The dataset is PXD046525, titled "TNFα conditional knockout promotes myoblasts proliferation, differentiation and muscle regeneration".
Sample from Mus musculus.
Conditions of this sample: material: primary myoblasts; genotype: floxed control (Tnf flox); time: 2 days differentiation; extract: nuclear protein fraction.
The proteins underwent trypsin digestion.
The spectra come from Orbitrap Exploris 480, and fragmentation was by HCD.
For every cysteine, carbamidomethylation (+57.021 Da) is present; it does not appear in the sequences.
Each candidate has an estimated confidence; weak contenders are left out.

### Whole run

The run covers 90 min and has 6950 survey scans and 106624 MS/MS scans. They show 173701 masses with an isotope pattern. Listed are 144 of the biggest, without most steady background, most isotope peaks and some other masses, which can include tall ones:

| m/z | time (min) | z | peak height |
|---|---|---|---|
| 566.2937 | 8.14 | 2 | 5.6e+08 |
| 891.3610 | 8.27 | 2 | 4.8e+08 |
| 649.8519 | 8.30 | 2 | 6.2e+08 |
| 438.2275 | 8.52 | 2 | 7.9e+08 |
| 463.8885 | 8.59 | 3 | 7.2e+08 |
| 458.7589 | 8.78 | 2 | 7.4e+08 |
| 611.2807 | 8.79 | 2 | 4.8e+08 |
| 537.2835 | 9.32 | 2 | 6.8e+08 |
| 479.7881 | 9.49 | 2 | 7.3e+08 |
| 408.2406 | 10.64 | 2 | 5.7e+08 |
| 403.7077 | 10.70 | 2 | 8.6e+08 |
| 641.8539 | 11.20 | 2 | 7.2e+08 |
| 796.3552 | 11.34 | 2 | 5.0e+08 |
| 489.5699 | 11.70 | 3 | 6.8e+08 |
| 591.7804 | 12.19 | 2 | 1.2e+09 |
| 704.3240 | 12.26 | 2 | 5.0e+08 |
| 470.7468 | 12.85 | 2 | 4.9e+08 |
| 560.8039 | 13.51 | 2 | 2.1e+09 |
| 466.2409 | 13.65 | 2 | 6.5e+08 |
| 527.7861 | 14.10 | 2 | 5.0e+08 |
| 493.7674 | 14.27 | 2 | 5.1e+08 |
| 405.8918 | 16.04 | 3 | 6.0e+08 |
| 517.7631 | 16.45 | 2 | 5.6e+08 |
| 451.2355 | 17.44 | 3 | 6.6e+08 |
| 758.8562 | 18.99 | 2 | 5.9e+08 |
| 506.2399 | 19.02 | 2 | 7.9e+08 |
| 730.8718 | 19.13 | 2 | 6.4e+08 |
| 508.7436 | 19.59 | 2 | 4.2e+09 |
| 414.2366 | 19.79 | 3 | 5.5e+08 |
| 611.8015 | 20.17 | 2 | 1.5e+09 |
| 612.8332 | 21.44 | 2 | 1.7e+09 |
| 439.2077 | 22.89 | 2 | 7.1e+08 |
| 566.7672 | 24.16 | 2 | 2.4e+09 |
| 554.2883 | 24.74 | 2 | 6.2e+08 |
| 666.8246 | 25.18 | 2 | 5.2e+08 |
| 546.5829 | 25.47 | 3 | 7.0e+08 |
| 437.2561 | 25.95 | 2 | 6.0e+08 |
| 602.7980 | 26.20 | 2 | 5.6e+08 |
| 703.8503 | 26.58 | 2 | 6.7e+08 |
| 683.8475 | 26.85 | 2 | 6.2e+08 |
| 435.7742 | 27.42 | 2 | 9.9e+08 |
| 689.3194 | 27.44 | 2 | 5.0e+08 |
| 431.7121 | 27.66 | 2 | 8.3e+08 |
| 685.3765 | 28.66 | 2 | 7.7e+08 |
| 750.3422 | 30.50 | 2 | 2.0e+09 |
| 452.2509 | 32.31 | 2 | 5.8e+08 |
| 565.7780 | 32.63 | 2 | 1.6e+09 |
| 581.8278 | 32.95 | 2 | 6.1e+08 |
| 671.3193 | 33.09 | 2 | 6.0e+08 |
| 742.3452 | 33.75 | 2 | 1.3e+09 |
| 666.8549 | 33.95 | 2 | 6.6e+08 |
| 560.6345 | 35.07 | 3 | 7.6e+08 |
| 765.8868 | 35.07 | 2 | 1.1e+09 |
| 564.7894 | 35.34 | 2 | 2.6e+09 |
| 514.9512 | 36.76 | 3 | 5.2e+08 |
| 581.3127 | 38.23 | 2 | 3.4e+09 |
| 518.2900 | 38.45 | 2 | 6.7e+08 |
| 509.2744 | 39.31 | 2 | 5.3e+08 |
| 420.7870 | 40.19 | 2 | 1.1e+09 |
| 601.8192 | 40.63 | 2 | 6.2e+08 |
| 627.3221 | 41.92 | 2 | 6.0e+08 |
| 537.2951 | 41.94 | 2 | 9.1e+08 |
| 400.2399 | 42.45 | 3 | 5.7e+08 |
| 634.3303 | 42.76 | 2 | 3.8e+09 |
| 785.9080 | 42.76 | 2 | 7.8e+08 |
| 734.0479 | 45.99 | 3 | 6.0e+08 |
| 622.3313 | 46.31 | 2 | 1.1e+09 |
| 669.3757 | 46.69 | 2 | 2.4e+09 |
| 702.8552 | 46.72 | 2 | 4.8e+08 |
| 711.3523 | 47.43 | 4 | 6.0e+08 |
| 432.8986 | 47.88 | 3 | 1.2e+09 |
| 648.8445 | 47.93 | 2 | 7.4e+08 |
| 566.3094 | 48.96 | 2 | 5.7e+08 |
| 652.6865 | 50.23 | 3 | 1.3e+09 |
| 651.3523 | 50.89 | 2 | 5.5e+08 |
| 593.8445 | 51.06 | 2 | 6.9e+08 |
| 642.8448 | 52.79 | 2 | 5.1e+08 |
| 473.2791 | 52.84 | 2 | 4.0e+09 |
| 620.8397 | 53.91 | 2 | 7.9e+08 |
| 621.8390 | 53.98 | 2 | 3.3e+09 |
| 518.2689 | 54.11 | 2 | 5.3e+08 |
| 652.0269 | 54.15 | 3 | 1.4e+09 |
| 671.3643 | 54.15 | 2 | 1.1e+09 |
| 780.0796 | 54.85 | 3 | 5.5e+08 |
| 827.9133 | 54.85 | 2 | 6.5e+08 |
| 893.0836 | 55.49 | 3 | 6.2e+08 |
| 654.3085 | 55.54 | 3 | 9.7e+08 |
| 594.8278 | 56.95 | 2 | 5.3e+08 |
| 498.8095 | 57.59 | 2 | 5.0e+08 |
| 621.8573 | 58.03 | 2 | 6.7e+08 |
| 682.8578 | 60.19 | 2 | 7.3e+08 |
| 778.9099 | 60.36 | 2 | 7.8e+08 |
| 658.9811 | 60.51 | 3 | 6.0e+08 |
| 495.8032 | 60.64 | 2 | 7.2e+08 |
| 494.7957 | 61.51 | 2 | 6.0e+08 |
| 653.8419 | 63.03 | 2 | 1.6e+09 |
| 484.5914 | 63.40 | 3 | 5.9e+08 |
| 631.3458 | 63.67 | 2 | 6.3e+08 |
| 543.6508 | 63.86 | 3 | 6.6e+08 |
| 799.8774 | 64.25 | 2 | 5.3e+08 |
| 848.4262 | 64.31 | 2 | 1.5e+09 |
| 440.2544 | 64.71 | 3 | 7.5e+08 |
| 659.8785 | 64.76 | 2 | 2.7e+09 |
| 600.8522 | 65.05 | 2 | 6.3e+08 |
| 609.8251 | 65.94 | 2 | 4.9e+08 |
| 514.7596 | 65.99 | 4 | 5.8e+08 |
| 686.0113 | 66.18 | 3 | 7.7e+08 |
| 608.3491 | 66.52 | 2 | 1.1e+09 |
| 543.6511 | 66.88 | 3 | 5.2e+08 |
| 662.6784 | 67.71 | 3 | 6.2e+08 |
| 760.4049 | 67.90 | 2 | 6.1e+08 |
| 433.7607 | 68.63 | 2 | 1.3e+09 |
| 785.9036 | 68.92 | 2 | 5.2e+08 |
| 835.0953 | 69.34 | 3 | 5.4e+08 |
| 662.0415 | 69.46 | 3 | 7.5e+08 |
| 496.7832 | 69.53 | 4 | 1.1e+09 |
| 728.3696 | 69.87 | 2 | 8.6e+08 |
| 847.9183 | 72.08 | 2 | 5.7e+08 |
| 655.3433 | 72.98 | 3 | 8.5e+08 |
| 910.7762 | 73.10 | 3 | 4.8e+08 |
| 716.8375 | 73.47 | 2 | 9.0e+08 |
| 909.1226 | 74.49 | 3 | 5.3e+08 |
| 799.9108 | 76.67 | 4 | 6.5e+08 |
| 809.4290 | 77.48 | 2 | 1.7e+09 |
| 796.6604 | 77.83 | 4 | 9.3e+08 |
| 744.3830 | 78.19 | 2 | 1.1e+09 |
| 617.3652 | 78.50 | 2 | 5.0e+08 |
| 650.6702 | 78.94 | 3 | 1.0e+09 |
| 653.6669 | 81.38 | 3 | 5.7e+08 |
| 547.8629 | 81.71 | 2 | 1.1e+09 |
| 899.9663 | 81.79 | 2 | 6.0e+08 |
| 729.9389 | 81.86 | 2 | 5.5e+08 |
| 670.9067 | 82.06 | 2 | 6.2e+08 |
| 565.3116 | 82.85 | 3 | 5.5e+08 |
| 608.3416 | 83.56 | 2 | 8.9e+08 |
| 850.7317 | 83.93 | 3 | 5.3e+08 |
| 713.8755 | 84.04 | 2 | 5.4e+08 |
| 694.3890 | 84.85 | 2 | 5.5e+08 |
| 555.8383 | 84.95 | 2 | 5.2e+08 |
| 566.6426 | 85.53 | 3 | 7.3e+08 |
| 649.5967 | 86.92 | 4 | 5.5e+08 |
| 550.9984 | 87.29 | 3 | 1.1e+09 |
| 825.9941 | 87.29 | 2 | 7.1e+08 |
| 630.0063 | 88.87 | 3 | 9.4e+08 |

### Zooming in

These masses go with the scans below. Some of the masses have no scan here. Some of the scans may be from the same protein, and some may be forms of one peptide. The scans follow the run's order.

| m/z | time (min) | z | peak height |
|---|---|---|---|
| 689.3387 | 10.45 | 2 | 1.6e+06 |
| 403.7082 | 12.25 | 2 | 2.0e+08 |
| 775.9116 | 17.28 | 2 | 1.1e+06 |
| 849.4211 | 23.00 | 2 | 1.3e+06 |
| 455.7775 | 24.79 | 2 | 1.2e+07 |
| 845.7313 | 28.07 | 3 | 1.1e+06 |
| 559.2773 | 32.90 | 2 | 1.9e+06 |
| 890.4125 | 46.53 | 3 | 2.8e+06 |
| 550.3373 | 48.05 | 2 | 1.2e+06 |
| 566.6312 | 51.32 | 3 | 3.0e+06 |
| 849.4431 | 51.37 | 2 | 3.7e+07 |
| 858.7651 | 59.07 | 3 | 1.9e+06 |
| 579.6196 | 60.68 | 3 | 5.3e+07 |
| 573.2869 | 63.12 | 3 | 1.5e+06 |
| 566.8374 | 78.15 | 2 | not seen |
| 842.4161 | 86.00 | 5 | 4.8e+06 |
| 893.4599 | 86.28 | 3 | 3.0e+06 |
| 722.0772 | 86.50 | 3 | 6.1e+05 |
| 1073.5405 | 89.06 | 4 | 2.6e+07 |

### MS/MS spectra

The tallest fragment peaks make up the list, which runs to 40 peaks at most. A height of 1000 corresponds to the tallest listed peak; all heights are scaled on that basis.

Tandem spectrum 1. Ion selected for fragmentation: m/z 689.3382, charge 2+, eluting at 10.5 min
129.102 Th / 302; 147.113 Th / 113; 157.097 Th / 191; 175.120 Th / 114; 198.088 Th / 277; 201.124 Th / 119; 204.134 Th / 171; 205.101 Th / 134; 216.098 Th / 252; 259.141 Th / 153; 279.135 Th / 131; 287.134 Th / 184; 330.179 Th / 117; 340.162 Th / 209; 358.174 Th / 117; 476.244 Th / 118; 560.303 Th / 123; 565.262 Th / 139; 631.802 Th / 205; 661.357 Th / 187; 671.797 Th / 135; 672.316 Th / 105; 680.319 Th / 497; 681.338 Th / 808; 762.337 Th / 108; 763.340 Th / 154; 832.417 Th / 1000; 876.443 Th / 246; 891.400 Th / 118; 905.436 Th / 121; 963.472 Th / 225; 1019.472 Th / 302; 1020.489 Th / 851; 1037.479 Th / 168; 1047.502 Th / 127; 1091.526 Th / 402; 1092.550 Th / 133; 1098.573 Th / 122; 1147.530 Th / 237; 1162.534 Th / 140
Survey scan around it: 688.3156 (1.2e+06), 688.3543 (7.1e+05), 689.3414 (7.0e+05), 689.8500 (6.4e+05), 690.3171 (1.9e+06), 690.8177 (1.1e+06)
Explained peaks:
y1 +K: 147.113
y2 +G: 204.134
y6: 560.303
y7 +T: 661.357
y9 +SQ: 876.443
y10 +S: 963.472
y11 +G: 1020.489
y12 +A: 1091.526
b3 +GTG: 216.098
b4 +A: 287.134
b5 +A: 358.174
y1-H2O: 129.102
b3-H2O: 198.088
b5-H2O: 340.162
a4: 259.141
a5: 330.179
Interpretation: GTGAAGSSQTGDALGK (confident, 99%)
Source protein: Transcription factor 4 (Tcf4, Q60722)
Probably co-isolated: TMQNTNDVETAR, charge 2, m/z 690.32; its peaks: y1 175.120, y4 476.244, y8 905.436, y9 1019.472, y10 1147.530

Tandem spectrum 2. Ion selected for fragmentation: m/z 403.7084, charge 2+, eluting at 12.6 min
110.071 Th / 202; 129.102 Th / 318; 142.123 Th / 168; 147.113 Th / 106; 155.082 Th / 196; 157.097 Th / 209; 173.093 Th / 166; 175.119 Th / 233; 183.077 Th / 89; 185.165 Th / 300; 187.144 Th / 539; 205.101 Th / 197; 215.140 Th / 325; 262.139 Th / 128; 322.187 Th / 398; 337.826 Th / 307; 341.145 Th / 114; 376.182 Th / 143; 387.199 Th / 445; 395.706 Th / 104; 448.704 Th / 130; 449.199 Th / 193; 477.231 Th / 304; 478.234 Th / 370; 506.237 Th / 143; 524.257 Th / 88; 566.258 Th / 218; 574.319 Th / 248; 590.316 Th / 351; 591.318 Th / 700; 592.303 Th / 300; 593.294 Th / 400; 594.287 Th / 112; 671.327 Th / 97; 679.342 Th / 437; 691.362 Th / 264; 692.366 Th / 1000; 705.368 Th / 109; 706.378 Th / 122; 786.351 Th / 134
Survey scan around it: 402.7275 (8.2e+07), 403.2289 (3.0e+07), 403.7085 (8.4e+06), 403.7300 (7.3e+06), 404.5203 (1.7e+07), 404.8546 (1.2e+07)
Explained peaks:
y1 +K: 147.113
y4 +SM(+15.99)P: 478.234
y5 +L: 591.318
y6 +T: 692.366
y1-H2O: 129.102
Interpretation: GGTLSM(+15.99)PK (likely, 80%)
Probably co-isolated: EAPQDFHPDR, charge 3, m/z 404.52; its peaks: y1 175.119, y3 387.199, y4 524.257, y5 671.327, y6 786.351

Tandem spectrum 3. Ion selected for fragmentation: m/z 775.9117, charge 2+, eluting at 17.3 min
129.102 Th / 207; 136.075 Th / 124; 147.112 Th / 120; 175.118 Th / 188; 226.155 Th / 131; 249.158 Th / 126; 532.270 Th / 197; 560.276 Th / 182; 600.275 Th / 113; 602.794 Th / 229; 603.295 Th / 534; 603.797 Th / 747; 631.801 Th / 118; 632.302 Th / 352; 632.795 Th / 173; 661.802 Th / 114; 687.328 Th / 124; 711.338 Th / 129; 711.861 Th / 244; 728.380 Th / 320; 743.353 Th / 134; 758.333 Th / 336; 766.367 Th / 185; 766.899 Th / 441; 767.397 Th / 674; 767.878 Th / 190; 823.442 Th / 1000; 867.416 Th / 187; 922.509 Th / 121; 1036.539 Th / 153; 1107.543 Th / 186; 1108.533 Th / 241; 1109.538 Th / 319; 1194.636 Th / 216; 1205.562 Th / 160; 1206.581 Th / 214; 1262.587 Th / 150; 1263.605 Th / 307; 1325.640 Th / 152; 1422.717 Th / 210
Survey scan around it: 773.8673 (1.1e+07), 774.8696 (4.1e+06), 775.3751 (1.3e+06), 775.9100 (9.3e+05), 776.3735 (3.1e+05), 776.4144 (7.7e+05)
Explained peaks:
y1 +R: 175.118
y9: 823.442
y10 +V: 922.509
y11 +N: 1036.539
y13 +SA: 1194.636
y14 +M: 1325.640
y15 +P: 1422.717
y15^2: 711.861
b2 +KP: 226.155
b7: 728.380
b7-NH3: 711.338
b13-NH3^2: 603.295
precursor-H2O^2: 766.899
precursor-NH3^2: 767.397
b13-NH3^2+i: 603.797
Interpretation: KPMSANVPAASPAPGR (probable, 90%)
Source protein: Death-inducer obliterator 1 (Dido1, Q8C9B9)

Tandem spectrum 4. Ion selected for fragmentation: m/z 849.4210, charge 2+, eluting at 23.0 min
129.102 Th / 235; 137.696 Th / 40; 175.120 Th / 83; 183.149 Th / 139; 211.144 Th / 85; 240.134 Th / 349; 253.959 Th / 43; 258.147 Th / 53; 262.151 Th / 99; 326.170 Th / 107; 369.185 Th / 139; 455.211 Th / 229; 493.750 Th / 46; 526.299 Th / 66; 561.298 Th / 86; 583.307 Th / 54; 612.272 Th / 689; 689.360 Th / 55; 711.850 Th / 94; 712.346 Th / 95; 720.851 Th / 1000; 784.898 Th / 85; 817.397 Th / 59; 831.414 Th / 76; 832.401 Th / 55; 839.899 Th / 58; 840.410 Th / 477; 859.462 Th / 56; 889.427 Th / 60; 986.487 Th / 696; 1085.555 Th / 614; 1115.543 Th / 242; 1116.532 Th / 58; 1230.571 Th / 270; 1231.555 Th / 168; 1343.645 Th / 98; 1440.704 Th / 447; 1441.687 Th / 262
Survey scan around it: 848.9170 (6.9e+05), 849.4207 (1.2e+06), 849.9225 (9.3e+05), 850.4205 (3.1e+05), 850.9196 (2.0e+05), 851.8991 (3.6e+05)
Explained peaks:
y1 +R: 175.120
y2 +S: 262.151
y5 +GLE: 561.298
y6 +Q: 689.360
y8 +EA: 889.427
y9 +P: 986.487
y9^2: 493.750
y10 +E: 1115.543
y11 +D: 1230.571
y12 +L: 1343.645
y13 +P: 1440.704
y13^2: 720.851
y14^2 +K: 784.898
b2 +EK: 258.147
b5 +PLD: 583.307
b6 +E: 712.346
y13-H2O^2: 711.850
b2-H2O: 240.134
precursor-H2O^2: 840.410
internal PL-CO: 183.149
internal PL: 211.144
internal PLD: 326.170
internal PLDE: 455.211
Interpretation: EKPLDEPEAQGLESR (confident, 99%)
Source protein: Death-inducer obliterator 1 (Dido1, Q8C9B9)

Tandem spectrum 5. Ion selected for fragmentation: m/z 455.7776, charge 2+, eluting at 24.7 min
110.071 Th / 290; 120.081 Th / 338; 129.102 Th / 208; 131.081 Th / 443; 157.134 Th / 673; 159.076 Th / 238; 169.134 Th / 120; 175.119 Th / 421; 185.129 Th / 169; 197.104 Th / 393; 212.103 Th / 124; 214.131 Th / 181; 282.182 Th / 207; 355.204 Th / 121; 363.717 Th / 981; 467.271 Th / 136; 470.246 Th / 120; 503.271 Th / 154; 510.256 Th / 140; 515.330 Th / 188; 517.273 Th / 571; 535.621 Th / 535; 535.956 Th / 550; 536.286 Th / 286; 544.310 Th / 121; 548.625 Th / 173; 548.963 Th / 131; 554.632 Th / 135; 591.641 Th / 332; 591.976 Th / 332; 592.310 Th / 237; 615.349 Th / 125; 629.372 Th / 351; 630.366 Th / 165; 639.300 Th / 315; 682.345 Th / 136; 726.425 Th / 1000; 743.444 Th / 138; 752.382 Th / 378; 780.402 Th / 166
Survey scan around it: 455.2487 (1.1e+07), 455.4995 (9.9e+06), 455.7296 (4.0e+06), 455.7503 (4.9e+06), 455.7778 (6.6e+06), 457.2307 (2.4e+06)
Explained peaks:
y1 +R: 175.119
y4 +QVI: 515.330
y5 +N: 629.372
y6 +P: 726.425
y6^2: 363.717
b2 +AI: 185.129
b3 +P: 282.182
y6-NH3^2: 355.204
a2: 157.134
Interpretation: AIPNQVIR (confident, 98%)
Source protein: a variant or close relative of Dynamin-2 (Dnm2, P39054)

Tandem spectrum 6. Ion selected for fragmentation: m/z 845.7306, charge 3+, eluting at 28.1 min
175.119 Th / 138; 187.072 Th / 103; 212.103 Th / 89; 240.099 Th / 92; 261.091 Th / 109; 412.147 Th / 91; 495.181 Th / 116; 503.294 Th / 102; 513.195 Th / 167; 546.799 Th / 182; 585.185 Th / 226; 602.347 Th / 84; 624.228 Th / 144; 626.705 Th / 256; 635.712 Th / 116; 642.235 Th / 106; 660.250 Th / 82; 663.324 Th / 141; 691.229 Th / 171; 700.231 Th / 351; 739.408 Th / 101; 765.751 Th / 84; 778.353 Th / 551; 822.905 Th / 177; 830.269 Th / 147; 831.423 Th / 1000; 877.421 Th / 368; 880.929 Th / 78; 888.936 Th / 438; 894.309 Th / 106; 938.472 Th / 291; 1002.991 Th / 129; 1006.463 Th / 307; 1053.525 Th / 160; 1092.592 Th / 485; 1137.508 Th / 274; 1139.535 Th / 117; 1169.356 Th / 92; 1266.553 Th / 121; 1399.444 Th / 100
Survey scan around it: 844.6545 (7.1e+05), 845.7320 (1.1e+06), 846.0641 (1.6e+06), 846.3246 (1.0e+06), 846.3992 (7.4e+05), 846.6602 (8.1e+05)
Explained peaks:
y1 +R: 175.119
y9: 1092.592
y9^2: 546.799
y14^2: 831.423
y15^2 +D: 888.936
y16^2 +V: 938.472
y17^2 +E: 1002.991
y18^2 +T: 1053.525
y20^2 +GD: 1139.535
b2 +EG: 187.072
b7: 660.250
y14-NH3^2: 822.905
b3-H2O: 240.099
b5-H2O: 412.147
b6-H2O: 513.195
b7-H2O: 642.235
Interpretation: EGAGDTEVDPSEQQPQQHNLSLR (probable, 90%)
Source protein: Death-inducer obliterator 1 (Dido1, Q8C9B9)

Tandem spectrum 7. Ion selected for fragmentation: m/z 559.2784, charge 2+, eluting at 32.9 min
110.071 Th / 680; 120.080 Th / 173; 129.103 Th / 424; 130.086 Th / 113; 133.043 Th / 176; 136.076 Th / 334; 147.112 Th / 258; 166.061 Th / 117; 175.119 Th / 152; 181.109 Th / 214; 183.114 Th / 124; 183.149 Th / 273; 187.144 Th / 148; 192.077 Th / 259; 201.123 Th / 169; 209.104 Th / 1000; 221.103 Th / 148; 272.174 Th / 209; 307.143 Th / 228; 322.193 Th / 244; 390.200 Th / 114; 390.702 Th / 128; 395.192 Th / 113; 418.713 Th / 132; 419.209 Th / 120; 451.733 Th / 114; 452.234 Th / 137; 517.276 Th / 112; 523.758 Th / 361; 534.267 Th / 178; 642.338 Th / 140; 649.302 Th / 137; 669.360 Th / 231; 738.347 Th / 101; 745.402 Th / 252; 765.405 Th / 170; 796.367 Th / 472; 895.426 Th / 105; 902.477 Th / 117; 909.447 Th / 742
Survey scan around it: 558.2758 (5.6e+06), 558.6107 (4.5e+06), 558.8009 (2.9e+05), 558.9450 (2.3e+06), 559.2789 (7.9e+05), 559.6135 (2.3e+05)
Explained peaks:
y1 +K: 147.112
y2 +C: 307.143
y4 +LN: 534.267
y5 +D: 649.302
y6 +F: 796.367
y7 +L: 909.447
y8^2 +H: 523.758
b2 +AH: 209.104
b3 +L: 322.193
y1-H2O: 129.103
y1-NH3: 130.086
a2: 181.109
imm(H): 110.071
imm(F): 120.080
imm(C(cam)): 133.043
Interpretation: AHLFDLNCK (confident, 99%)
Source protein: Death-inducer obliterator 1 (Dido1, Q8C9B9)

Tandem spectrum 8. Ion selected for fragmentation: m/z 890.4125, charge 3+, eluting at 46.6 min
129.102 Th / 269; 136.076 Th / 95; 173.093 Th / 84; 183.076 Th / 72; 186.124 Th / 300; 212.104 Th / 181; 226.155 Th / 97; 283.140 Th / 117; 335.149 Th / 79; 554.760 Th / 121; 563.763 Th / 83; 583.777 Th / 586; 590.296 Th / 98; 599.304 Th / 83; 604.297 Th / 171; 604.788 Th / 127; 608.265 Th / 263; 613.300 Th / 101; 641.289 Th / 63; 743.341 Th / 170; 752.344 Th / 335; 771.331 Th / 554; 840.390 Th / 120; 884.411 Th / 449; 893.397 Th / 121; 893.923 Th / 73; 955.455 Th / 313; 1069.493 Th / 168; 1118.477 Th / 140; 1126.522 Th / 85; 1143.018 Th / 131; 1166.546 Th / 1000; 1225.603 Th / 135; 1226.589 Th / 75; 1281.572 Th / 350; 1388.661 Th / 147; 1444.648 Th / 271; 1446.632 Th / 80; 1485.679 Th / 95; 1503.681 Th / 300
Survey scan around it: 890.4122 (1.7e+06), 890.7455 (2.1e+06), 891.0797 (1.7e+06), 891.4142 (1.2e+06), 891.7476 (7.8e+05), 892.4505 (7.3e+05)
Explained peaks:
y2 +CR: 335.149
y4 +CI: 608.265
y5 +Y: 771.331
y6 +L: 884.411
y7 +A: 955.455
y8 +N: 1069.493
y9 +P: 1166.546
y9^2: 583.777
y10 +D: 1281.572
y10^2: 641.289
y11 +Y: 1444.648
b10: 1126.522
b10^2: 563.763
b11 +V: 1225.603
b11^2: 613.300
b12 +Y: 1388.661
b13 +D: 1503.681
b13^2: 752.344
b2-H2O: 183.076
b10-H2O^2: 554.760
b11-H2O^2: 604.297
b11-NH3^2: 604.788
b13-H2O: 1485.679
b13-H2O^2: 743.341
a2: 173.093
internal GK: 186.124
internal PN: 212.104
internal KP: 226.155
internal PNA: 283.140
imm(Y): 136.076
Interpretation: EAGKPKPECEVYDPNALYCICR (probable, 90%)
Source protein: Death-inducer obliterator 1 (Dido1, Q8C9B9)

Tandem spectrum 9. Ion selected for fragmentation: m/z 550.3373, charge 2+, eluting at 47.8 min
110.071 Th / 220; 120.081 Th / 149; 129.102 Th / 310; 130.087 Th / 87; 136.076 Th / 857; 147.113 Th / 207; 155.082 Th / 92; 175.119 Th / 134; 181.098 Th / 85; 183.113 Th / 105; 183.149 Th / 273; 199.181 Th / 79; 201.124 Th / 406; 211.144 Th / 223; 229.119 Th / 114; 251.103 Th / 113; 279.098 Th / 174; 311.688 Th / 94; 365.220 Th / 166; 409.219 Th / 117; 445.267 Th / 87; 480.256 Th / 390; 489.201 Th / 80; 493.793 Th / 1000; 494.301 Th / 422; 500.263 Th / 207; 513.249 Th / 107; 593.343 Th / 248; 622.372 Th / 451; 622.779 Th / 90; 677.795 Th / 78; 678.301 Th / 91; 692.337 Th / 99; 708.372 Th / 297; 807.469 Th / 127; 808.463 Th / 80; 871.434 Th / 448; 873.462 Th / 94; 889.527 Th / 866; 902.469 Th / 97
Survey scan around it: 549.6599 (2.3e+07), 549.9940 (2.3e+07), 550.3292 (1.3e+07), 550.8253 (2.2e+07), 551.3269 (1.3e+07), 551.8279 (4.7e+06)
Explained peaks:
y1 +R: 175.119
y6: 622.372
y6^2: 311.688
y9 +PGI: 889.527
y9^2: 445.267
y10^2 +P: 493.793
b2 +IP: 211.144
b4 +PG: 365.220
a2: 183.149
Interpretation: IPPGIPPGVPR (confident, 98%)
Source protein: a variant or close relative of Dynamin-2 (Dnm2, P39054)

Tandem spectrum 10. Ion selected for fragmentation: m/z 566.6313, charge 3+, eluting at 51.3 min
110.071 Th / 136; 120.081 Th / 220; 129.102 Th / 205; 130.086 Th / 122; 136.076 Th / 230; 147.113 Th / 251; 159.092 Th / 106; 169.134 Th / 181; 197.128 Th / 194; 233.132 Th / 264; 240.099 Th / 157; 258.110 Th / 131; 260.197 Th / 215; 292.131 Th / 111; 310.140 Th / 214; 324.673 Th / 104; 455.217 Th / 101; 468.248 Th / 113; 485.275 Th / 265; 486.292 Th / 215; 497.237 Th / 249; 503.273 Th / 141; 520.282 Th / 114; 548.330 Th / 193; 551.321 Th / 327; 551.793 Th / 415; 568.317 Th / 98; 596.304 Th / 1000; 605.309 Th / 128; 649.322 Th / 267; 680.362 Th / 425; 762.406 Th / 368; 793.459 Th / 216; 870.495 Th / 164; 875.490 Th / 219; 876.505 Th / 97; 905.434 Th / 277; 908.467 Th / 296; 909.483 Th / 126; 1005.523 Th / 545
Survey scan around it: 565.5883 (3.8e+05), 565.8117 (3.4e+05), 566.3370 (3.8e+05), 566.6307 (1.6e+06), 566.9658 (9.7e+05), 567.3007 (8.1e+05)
Explained peaks:
y1 +K: 147.113
y2 +I: 260.197
y4 +YQ: 551.321
y5 +E: 680.362
y6 +I: 793.459
y7 +D: 908.467
y8 +P: 1005.523
y8^2: 503.273
y9^2 +P: 551.793
b2 +VP: 197.128
b5 +VGD: 468.248
b6 +Q: 596.304
b9 +PPD: 905.434
y1-H2O: 129.102
y1-NH3: 130.086
a2: 169.134
internal YQ: 292.131
internal PPD: 310.140
internal PDIE: 455.217
internal PVGDQ: 497.237
imm(Y): 136.076
Interpretation: VPVGDQPPDIEYQIK (confident, 99%)
Source protein: Dynamin-2 (Dnm2, P39054)

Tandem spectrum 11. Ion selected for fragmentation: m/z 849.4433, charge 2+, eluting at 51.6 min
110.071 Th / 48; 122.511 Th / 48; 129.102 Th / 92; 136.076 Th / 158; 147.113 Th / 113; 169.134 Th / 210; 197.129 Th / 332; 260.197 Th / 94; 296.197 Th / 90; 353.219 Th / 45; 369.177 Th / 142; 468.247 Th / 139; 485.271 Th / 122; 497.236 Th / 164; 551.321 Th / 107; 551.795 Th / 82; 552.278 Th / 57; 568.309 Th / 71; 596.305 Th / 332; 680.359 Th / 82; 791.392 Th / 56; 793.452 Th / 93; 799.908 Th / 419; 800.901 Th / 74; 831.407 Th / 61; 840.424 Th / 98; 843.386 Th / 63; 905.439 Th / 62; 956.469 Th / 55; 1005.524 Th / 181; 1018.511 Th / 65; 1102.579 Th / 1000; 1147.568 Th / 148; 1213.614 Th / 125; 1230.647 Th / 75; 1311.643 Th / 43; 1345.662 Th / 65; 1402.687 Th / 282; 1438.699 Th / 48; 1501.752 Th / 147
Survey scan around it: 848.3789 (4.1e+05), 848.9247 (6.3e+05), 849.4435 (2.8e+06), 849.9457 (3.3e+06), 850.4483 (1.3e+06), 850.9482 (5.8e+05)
The same neutral mass as scan 10, in a different charge state and at about the same time. Recurring here: that scan's b9, y1, y2, y4, y5, y6, y8 and y9^2.
Explained peaks:
y1 +K: 147.113
y2 +I: 260.197
y4 +YQ: 551.321
y5 +E: 680.359
y6 +I: 793.452
y8 +PD: 1005.524
y9 +P: 1102.579
y9^2: 551.795
y10 +Q: 1230.647
y11 +D: 1345.662
y12 +G: 1402.687
y13 +V: 1501.752
y14^2 +P: 799.908
b2 +VP: 197.129
b3 +V: 296.197
b4 +G: 353.219
b5 +D: 468.247
b6 +Q: 596.305
b9 +PPD: 905.439
b10 +I: 1018.511
b11 +E: 1147.568
b13 +YQ: 1438.699
y1-H2O: 129.102
y10-NH3: 1213.614
y14-NH3^2: 791.392
a2: 169.134
a6: 568.309
precursor-H2O^2: 840.424
internal PVGD: 369.177
internal PVGDQ: 497.236
imm(Y): 136.076
Interpretation: VPVGDQPPDIEYQIK (confident, 99%)
Source protein: Dynamin-2 (Dnm2, P39054)

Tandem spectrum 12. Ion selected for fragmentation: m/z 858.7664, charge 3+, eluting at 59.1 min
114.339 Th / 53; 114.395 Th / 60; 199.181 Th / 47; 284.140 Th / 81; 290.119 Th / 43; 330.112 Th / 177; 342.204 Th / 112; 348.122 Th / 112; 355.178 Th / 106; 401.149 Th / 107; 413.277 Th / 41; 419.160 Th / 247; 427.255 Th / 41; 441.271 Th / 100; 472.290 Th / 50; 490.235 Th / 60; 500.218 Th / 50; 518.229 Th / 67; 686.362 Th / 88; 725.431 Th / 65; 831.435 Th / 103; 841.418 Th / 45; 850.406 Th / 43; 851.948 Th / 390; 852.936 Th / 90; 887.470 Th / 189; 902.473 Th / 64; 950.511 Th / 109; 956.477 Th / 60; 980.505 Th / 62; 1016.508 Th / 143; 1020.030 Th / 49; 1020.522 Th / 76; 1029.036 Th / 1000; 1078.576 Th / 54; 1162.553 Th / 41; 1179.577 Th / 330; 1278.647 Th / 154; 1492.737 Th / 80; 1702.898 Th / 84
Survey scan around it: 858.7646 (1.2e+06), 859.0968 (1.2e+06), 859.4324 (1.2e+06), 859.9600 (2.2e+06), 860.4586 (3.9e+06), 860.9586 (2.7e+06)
Explained peaks:
y15: 1702.898
y15^2: 851.948
y16^2 +A: 887.470
y17^2 +W: 980.505
y18^2 +P: 1029.036
y19^2 +V: 1078.576
b3 +ESM: 348.122
b4 +A: 419.160
b5 +V: 518.229
y18-H2O^2: 1020.030
y18-NH3^2: 1020.522
b3-H2O: 330.112
b4-H2O: 401.149
b5-H2O: 500.218
a5: 490.235
internal PW: 284.140
internal SMA: 290.119
internal PWA: 355.178
Interpretation: ESMAVPWAPGENAVLRPEHDIQK (probable, 90%)
Source protein: Death-inducer obliterator 1 (Dido1, Q8C9B9)

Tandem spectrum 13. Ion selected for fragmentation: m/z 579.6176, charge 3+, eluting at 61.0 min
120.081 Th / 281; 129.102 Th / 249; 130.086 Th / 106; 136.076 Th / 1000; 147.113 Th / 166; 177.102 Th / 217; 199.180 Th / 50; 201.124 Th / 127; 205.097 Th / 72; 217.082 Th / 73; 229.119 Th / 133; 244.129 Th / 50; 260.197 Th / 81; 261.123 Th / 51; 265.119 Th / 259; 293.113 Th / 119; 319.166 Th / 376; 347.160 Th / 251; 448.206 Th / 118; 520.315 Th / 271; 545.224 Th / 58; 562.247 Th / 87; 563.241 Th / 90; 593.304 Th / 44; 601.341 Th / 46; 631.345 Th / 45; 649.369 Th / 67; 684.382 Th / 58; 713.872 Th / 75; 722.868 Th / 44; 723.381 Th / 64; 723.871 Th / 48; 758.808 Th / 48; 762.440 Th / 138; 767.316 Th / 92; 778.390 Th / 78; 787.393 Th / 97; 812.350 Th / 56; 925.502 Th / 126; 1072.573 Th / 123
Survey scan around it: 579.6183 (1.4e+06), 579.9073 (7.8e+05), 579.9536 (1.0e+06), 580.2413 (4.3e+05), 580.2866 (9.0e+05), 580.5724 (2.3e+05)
Explained peaks:
y1 +K: 147.113
y2 +L: 260.197
y4 +PY: 520.315
y6 +LE: 762.440
y7 +Y: 925.502
y8 +F: 1072.573
y11^2 +EDK: 722.868
y12^2 +E: 787.393
b2 +YE: 293.113
b6: 812.350
y1-H2O: 129.102
y1-NH3: 130.086
y5-H2O: 631.345
y11-H2O^2: 713.872
y12-H2O^2: 778.390
a2: 265.119
internal DK: 244.129
internal PY: 261.123
imm(F): 120.081
imm(Y): 136.076
Interpretation: YEEDKFYLEPYLK (confident, 99%)
Source protein: Cytochrome b-c1 complex subunit 7 (Uqcrb, Q9D855)

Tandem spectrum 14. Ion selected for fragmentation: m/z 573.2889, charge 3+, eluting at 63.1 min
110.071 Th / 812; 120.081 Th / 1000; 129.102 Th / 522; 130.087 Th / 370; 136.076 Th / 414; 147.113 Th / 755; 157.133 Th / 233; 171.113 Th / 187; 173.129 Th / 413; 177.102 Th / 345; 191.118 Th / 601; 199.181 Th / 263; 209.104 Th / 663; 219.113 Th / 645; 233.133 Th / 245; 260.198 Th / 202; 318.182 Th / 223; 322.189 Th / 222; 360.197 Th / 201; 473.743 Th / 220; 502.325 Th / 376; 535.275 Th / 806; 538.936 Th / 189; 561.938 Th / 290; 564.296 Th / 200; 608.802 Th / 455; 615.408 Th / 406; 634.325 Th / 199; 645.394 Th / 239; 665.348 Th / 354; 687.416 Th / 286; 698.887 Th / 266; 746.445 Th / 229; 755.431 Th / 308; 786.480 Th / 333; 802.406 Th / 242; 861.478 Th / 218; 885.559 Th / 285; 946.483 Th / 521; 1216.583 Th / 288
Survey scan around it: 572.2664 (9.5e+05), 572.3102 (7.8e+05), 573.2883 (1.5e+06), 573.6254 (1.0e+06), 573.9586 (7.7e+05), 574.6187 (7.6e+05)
Explained peaks:
y1 +K: 147.113
y2 +L: 260.198
y4 +EL: 502.325
y5 +L: 615.408
y6 +M: 746.445
y7 +D: 861.478
y13^2: 802.406
y13^3: 535.275
y1-H2O: 129.102
y1-NH3: 130.087
y11-NH3^2: 665.348
Interpretation: NPCVKEEDMLELLK (confident, 99%)
Source protein: General transcription factor IIE subunit 1 (Gtf2e1, Q9D0D5)

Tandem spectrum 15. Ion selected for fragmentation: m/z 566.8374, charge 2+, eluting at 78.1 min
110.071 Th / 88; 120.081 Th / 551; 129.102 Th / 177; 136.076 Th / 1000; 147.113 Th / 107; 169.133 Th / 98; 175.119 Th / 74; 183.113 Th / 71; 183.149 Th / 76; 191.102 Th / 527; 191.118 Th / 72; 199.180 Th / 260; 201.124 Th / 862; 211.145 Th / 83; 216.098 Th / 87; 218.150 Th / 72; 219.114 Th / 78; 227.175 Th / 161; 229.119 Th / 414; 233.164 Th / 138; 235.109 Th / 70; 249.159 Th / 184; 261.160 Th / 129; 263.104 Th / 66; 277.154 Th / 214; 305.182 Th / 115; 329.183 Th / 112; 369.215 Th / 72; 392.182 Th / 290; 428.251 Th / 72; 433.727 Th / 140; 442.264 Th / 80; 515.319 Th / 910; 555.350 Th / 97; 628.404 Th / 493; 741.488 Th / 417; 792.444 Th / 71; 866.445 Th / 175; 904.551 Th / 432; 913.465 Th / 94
Explained peaks:
y1 +K: 147.113
y2 +A: 218.150
y3 +S: 305.182
y5 +PL: 515.319
y6 +I: 628.404
y7 +L: 741.488
y8 +Y: 904.551
b2 +DL: 229.119
b3 +Y: 392.182
y1-H2O: 129.102
y5-H2O^2: 249.159
a2: 201.124
internal IP-CO: 183.149
internal LI-CO: 199.180
internal IP: 211.145
internal LI: 227.175
internal LY: 277.154
internal PLSA: 369.215
imm(Y): 136.076
Interpretation: DLYLIPLSAK (confident, 99%)
Source protein: Death-inducer obliterator 1 (Dido1, Q8C9B9)

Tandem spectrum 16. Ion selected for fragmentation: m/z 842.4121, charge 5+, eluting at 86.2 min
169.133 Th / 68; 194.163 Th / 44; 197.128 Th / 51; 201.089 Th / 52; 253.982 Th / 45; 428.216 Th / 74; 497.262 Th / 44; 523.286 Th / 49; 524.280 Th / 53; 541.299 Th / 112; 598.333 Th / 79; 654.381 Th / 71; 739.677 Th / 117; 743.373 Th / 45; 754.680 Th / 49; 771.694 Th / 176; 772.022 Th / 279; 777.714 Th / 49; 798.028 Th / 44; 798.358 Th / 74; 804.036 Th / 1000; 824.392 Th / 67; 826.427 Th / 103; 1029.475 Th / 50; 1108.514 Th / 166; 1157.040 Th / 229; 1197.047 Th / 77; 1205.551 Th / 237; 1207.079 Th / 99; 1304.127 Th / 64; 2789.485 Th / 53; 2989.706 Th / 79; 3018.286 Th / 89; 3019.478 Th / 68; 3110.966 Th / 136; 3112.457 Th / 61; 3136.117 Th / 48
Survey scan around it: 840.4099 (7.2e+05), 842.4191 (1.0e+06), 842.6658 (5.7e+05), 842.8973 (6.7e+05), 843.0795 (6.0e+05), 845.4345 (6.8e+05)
Explained peaks:
y5: 598.333
y19^2: 1108.514
y20^2 +P: 1157.040
y20^3: 771.694
y21^2 +P: 1205.551
y21^3: 804.036
b2 +EA: 201.089
b4 +LN: 428.216
b5 +I: 541.299
b6 +I: 654.381
b8 +GD: 826.427
y21-NH3^2: 1197.047
b5-H2O: 523.286
b5-NH3: 524.280
internal PV-CO: 169.133
internal PV: 197.128
y20^3+i: 772.022
Interpretation: EALNIIGDISTSTVSTPVPPPVDDTWLQNTSGHS(+79.97)PTPQR (possible, 45%); or EALNIIGDISTSTVSTPVPPPVDDTWLQNTS(+79.97)GHSPTPQR (unlikely, 10%)
Source protein: Dynamin-2 (Dnm2, P39054), if the peptide is right

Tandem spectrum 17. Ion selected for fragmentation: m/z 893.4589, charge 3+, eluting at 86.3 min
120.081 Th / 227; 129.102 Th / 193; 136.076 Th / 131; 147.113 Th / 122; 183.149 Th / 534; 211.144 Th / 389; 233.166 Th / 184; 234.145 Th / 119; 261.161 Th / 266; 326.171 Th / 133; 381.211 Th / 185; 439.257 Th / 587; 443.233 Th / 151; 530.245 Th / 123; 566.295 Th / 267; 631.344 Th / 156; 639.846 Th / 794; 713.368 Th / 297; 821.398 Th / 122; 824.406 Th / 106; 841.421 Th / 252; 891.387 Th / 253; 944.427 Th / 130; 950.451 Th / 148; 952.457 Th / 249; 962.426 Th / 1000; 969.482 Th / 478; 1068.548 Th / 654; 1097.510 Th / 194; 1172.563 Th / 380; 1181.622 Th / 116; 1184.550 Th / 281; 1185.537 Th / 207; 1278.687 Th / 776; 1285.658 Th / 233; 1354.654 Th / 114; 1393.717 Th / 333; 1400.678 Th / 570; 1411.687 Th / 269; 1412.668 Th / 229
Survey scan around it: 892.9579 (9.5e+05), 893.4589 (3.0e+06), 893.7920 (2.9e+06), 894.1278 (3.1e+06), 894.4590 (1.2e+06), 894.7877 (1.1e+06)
Explained peaks:
y1 +K: 147.113
y2 +S: 234.145
y3 +F: 381.211
y5 +GQ: 566.295
y6 +F: 713.368
y7 +Q: 841.421
y8 +Q: 969.482
y9 +V: 1068.548
y10 +I: 1181.622
y11 +P: 1278.687
y11^2: 639.846
y12 +D: 1393.717
b9: 891.387
b10 +A: 962.426
b11^2 +P: 530.245
b12 +L: 1172.563
b13 +L: 1285.658
b14 +D: 1400.678
y1-H2O: 129.102
y8-NH3: 952.457
b3-H2O^2: 120.081
internal PL-CO: 183.149
internal PL: 211.144
internal LDP: 326.171
internal PLLD: 439.257
Interpretation: AKGEDTMSAAPLLDPIVQQFGQFSK (confident, 99%)
Source protein: Death-inducer obliterator 1 (Dido1, Q8C9B9)

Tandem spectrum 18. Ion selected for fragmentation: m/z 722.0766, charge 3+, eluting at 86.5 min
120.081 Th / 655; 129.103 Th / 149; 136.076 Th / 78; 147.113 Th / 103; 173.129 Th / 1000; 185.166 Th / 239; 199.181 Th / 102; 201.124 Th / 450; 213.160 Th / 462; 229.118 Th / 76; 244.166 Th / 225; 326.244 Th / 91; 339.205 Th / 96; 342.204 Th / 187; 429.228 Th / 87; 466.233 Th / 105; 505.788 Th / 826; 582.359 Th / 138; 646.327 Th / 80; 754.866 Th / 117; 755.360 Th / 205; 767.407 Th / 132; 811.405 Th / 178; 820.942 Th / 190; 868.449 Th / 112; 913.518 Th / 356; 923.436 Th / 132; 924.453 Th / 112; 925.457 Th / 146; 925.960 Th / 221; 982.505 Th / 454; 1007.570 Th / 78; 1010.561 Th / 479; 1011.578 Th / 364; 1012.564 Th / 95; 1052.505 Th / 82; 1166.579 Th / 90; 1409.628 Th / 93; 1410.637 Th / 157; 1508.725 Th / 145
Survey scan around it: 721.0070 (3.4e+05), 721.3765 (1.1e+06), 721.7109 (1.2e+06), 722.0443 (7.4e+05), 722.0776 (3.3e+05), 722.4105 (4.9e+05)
Explained peaks:
y1 +K: 147.113
y2 +P: 244.166
y5 +PLQ: 582.359
y8 +PSF: 913.518
y9 +P: 1010.561
y9^2: 505.788
y15^2: 820.942
b2 +VL: 213.160
b3 +L: 326.244
b10: 1007.570
y1-H2O: 129.103
a2: 185.166
internal PLQ: 339.205
imm(F): 120.081
Interpretation: VLLPTPPSTTFPPSFPLQPK (probable, 90%)
Source protein: Death-inducer obliterator 1 (Dido1, Q8C9B9)

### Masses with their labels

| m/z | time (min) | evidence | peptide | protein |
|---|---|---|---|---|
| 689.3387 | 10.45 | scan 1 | GTGAAGSSQTGDALGK | Tcf4 |
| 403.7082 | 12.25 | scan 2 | GGTLSM(+15.99)PK (uncertain) | - |
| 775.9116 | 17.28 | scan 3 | KPMSANVPAASPAPGR | Dido1 |
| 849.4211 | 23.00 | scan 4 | EKPLDEPEAQGLESR | Dido1 |
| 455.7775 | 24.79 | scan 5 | AIPNQVIR | a variant or close relative of Dnm2 |
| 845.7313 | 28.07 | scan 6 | EGAGDTEVDPSEQQPQQHNLSLR | Dido1 |
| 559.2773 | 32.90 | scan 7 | AHLFDLNCK | Dido1 |
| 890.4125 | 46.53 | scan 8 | EAGKPKPECEVYDPNALYCICR | Dido1 |
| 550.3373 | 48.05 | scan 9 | IPPGIPPGVPR | a variant or close relative of Dnm2 |
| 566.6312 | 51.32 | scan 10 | VPVGDQPPDIEYQIK | Dnm2 |
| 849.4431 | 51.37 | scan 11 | VPVGDQPPDIEYQIK | Dnm2 |
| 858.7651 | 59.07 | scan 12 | ESMAVPWAPGENAVLRPEHDIQK | Dido1 |
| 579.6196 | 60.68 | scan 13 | YEEDKFYLEPYLK | Uqcrb |
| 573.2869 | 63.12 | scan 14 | NPCVKEEDMLELLK | Gtf2e1 |
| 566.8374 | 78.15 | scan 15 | DLYLIPLSAK | Dido1 |
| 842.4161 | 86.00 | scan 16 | EALNIIGDISTSTVSTPVPPPVDDTWLQNTSGHS(+79.97)PTPQR (only a guess) | Dnm2, if the peptide is right |
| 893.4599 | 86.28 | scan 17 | AKGEDTMSAAPLLDPIVQQFGQFSK | Dido1 |
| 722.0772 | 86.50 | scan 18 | VLLPTPPSTTFPPSFPLQPK | Dido1 |
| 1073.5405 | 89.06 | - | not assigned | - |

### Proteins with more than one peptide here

- Scans 3, 4, 6, 7, 8, 12, 15, 17 and 18: 9 peptides of Death-inducer obliterator 1 (Dido1, Q8C9B9). These scans cover residues 38-60, 250-271, 637-652, 843-851, 1153-1162, 1343-1367, 1609-1631, 1664-1683 and 2109-2123 of its 2256 residues.
- Scans 5, 9, 10 and 11: 3 peptides of Dynamin-2 (Dnm2, P39054) or of its close relatives. Scan 16 may belong here too.